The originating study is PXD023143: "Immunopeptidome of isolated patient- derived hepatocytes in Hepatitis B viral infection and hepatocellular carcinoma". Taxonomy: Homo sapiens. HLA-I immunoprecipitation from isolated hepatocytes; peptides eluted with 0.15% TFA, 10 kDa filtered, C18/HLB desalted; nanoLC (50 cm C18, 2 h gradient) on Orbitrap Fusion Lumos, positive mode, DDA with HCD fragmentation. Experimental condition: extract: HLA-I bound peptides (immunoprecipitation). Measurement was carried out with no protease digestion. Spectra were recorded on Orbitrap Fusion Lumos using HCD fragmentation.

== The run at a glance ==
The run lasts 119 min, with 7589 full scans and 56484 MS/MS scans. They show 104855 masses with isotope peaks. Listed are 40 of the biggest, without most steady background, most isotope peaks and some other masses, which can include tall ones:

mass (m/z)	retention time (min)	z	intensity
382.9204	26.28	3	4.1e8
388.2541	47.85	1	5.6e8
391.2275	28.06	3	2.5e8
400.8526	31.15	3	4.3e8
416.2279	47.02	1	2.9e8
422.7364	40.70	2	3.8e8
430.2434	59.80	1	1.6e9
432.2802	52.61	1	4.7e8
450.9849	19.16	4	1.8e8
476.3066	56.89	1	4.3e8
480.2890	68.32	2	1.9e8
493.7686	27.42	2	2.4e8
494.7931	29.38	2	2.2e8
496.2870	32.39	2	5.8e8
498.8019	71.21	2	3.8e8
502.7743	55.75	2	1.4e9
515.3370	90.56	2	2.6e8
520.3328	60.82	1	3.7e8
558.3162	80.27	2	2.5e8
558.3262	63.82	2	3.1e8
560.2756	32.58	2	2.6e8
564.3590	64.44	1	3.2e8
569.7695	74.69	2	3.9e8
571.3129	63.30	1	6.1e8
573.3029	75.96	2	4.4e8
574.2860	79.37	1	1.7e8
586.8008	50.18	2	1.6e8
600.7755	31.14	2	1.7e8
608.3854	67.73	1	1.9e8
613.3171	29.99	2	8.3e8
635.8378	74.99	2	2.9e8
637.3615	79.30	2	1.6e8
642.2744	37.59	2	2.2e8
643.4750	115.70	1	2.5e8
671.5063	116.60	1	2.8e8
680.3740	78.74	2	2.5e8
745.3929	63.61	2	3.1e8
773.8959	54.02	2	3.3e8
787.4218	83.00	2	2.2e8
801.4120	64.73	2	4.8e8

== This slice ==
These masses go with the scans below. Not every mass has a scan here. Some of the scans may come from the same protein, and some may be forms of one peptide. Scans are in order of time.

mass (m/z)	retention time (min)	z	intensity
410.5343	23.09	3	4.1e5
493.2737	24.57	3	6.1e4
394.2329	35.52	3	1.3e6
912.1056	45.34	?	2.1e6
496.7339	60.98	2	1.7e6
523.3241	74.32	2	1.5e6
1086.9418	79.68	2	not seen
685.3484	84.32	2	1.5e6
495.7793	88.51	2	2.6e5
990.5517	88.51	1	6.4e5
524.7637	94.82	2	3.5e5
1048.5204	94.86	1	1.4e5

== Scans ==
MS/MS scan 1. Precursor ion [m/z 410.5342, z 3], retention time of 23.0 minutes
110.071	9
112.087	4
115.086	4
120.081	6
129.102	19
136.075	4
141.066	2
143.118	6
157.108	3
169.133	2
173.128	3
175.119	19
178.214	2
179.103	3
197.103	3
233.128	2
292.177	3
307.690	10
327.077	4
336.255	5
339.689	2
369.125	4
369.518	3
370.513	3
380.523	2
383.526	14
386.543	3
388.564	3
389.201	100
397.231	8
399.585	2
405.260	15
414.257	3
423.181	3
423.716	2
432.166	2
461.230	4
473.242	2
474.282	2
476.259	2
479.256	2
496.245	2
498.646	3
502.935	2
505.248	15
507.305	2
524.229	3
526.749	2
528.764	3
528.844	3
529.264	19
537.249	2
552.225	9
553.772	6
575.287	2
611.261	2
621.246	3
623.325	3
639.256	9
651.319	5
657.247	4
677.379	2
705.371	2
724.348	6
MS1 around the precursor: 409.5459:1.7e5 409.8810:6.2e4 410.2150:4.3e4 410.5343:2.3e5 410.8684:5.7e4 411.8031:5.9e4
Peptide call: RYCESIM[Oxidation]RR, good, 90%
Ion assignments:
m/z 112.087: imm R-NH3
m/z 136.075: imm Y
m/z 157.108: y1-H2O
m/z 175.119: y1
m/z 292.177: a2
m/z 307.690: y5-CH4SO(2+)
m/z 339.689: y5(2+)
m/z 389.201: precursor-CH4SO(3+)
m/z 414.257: y3-CH4SO
m/z 423.181: b3
m/z 461.230: y3-NH3
m/z 505.248: y8-CH4SO(2+)
m/z 524.229: a4
m/z 537.249: y8(2+)
m/z 552.225: b4
m/z 611.261: a5
m/z 621.246: b5-H2O
m/z 639.256: b5

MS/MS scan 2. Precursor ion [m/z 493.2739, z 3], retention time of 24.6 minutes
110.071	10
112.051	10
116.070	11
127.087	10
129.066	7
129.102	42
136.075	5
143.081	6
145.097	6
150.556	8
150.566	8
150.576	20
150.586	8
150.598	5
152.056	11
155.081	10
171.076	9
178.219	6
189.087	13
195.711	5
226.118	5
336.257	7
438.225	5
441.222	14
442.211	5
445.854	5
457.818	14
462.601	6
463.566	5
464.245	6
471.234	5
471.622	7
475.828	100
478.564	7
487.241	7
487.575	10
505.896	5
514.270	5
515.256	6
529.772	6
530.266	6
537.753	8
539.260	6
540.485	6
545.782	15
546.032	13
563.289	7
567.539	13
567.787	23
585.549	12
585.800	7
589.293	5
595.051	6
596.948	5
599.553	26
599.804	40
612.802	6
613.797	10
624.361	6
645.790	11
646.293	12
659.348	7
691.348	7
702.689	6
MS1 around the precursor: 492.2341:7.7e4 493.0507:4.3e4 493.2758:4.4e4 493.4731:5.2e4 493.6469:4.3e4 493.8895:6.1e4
Peptide call: unidentified

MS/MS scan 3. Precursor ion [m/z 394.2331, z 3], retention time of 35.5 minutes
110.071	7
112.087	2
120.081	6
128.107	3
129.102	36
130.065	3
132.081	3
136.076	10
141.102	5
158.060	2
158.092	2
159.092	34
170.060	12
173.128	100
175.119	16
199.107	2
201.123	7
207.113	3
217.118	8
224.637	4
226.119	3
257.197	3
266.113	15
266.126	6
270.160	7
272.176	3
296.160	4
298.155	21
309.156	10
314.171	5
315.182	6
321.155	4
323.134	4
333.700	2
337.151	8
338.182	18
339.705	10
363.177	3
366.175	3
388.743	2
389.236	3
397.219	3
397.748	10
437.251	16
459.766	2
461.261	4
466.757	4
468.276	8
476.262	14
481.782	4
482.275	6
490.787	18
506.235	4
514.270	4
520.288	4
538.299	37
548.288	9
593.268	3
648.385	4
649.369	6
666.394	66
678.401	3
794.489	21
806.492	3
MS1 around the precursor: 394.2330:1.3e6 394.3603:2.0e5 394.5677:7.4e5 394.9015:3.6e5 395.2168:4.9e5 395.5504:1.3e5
Peptide call: SLWKKTVYR, firm, 99%
Ion assignments:
m/z 112.087: imm R-NH3
m/z 136.076: imm Y
m/z 158.092: y1-NH3
m/z 159.092: imm W
m/z 173.128: a2
m/z 175.119: y1
m/z 201.123: b2
m/z 257.197: KK internal
m/z 315.182: WK internal
m/z 321.155: y2-NH3
m/z 333.700: y5(2+)
m/z 338.182: y2
m/z 388.743: y6-H2O(2+)
m/z 389.236: y6-NH3(2+)
m/z 397.748: y6(2+)
m/z 437.251: y3
m/z 481.782: y7-H2O(2+)
m/z 482.275: y7-NH3(2+)
m/z 490.787: y7(2+)
m/z 520.288: y4-H2O
m/z 538.299: y4
m/z 648.385: y5-H2O
m/z 649.369: y5-NH3
m/z 666.394: y5
m/z 794.489: y6

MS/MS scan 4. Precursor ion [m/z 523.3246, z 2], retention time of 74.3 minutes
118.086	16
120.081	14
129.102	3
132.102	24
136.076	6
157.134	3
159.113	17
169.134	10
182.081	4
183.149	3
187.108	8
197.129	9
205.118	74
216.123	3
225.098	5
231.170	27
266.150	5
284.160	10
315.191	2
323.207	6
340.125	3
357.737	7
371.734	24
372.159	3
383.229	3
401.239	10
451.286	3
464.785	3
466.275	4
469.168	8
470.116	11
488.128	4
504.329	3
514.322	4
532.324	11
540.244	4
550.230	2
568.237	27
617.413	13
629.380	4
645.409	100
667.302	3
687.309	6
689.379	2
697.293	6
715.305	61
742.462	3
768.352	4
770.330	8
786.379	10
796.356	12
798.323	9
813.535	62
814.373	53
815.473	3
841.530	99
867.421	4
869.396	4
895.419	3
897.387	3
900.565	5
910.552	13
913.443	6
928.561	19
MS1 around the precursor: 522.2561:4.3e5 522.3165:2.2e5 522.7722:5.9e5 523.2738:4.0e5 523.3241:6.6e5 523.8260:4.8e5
Peptide call: YRVILPVSV, firm, 99%
Ion assignments:
m/z 118.086: y1
m/z 136.076: imm Y
m/z 169.134: PV-CO internal
m/z 187.108: y2-H2O
m/z 197.129: PV internal
m/z 205.118: y2
m/z 266.150: PVS-H2O internal
m/z 284.160: PVS internal
m/z 323.207: b5(2+)
m/z 371.734: b6(2+)
m/z 383.229: y4-H2O
m/z 401.239: y4
m/z 464.785: b8(2+)
m/z 504.329: a4
m/z 514.322: y5
m/z 532.324: b4
m/z 617.413: a5
m/z 645.409: b5
m/z 742.462: b6
m/z 813.535: a7
m/z 841.530: b7
m/z 900.565: a8
m/z 910.552: b8-H2O
m/z 928.561: b8
Further peaks fit a co-eluting peptide: SHDEVFVVL/2 at m/z 522.77, with y1 132.102, b2 225.098, y2 231.170, b3 340.125, b4 469.168, b5 568.237, b6 715.305, b7 814.373, b8 913.443

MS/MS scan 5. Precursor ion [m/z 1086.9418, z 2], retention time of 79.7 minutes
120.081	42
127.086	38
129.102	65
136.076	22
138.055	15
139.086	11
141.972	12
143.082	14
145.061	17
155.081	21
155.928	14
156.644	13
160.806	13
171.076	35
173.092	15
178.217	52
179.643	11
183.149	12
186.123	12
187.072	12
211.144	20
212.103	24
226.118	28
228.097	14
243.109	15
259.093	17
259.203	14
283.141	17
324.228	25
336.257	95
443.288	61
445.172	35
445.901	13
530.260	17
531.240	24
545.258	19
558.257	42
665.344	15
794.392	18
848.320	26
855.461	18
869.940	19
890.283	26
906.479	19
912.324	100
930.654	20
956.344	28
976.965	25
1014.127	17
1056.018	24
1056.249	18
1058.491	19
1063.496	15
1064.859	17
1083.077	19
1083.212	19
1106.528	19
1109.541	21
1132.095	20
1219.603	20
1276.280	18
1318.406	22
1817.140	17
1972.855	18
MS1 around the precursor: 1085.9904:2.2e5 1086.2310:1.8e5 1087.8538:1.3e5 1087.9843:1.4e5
Peptide call: not identified

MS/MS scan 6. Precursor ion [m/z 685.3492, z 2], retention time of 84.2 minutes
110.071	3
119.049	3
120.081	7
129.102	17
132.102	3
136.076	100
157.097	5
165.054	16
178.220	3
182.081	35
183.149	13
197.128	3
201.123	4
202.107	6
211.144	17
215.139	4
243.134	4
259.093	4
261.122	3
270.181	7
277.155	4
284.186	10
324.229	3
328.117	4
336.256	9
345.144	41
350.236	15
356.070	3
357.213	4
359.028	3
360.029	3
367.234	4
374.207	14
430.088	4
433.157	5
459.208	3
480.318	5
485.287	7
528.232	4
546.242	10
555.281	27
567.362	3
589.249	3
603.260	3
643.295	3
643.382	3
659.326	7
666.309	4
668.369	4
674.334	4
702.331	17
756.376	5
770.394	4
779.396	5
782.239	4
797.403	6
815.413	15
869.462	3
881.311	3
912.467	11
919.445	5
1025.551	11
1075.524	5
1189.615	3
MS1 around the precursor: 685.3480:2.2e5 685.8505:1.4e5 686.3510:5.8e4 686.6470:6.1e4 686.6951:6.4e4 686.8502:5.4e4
Peptide call: GVISSEELPLYY, firm, 99%
Ion assignments:
m/z 129.102: a2
m/z 136.076: imm Y
m/z 157.097: b2
m/z 182.081: y1
m/z 183.149: LP-CO internal
m/z 201.123: IS internal
m/z 211.144: LP internal
m/z 215.139: EL-CO internal
m/z 243.134: EL internal
m/z 259.093: EE internal
m/z 270.181: b3
m/z 277.155: LY internal
m/z 324.229: LPL internal
m/z 345.144: y2
m/z 357.213: b4
m/z 374.207: PLY internal
m/z 433.157: SSEE internal
m/z 459.208: SEEL internal
m/z 555.281: y4
m/z 668.369: y5
m/z 674.334: a7
m/z 702.331: b7
m/z 779.396: y6-H2O
m/z 797.403: y6
m/z 815.413: b8
m/z 912.467: b9
m/z 1025.551: b10

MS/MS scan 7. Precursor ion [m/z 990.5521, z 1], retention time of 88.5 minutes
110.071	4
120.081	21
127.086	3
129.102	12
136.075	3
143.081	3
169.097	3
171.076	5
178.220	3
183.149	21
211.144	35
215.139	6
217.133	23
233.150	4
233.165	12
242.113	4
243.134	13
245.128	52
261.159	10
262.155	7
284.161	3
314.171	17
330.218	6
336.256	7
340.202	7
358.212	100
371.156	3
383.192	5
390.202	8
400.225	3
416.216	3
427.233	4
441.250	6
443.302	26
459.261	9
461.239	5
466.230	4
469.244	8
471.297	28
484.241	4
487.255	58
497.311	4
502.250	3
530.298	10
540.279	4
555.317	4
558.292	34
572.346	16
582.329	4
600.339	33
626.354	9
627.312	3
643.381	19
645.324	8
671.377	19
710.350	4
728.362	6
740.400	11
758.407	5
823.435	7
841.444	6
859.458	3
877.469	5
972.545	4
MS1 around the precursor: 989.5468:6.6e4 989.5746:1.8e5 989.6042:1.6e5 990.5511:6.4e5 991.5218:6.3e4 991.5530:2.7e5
Peptide call: LPFLEASTL, firm, 99%
Ion assignments:
m/z 120.081: imm F
m/z 183.149: a2
m/z 211.144: b2
m/z 215.139: y2-H2O
m/z 233.150: y2
m/z 314.171: LEA internal
m/z 330.218: a3
m/z 358.212: b3
m/z 390.202: FLE internal
m/z 443.302: a4
m/z 461.239: FLEA internal
m/z 471.297: b4
m/z 487.255: PFLE internal
m/z 502.250: y5-H2O
m/z 558.292: PFLEA internal
m/z 572.346: a5
m/z 582.329: b5-H2O
m/z 600.339: b5
m/z 643.381: a6
m/z 645.324: PFLEAS internal
m/z 671.377: b6
m/z 740.400: b7-H2O
m/z 758.407: b7
m/z 841.444: b8-H2O
m/z 859.458: b8
m/z 877.469: y8
m/z 972.545: precursor-H2O

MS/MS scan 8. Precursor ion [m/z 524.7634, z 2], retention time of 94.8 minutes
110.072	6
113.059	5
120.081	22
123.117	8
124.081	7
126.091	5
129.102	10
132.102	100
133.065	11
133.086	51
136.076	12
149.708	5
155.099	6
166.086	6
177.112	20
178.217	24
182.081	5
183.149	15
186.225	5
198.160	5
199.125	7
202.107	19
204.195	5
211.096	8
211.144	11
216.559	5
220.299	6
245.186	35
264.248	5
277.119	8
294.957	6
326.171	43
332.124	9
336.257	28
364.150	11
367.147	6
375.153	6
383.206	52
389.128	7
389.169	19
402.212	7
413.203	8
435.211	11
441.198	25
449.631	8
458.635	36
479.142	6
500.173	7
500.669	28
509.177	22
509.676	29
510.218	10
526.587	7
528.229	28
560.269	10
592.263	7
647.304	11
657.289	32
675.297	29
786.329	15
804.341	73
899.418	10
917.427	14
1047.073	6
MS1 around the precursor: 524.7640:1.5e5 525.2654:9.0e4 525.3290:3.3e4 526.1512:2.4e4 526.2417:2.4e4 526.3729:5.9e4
Peptide call: DPIDSFELL, firm, 99%
Ion assignments:
m/z 120.081: imm F
m/z 132.102: y1
m/z 183.149: PI-CO internal
m/z 211.144: PI internal
m/z 245.186: y2
m/z 277.119: FE internal
m/z 326.171: b3
m/z 364.150: SFE internal
m/z 413.203: a4
m/z 441.198: b4
m/z 510.218: b5-H2O
m/z 528.229: b5
m/z 560.269: PIDSF internal
m/z 647.304: a6
m/z 657.289: b6-H2O
m/z 675.297: b6
m/z 786.329: b7-H2O
m/z 804.341: b7
m/z 899.418: b8-H2O
m/z 917.427: b8

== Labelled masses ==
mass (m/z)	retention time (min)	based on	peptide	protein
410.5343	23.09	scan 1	RYCESIM[Oxidation]RR	ANG
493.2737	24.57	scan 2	unassigned	-
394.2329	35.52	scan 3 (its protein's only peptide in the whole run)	SLWKKTVYR	B3GNT7 (rests on one peptide)
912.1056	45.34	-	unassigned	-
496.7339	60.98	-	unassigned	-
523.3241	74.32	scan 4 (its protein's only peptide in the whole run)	YRVILPVSV	PITPNA (rests on one peptide)
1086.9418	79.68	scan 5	unassigned	-
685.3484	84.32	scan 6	GVISSEELPLYY	TTC14
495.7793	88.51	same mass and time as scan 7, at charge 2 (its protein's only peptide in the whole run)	LPFLEASTL	PLCG1 (rests on one peptide)
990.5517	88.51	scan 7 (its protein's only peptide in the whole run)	LPFLEASTL	PLCG1 (rests on one peptide)
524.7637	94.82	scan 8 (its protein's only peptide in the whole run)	DPIDSFELL	CREB3L3 (rests on one peptide)
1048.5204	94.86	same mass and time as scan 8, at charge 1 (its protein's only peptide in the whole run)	DPIDSFELL	CREB3L3 (rests on one peptide)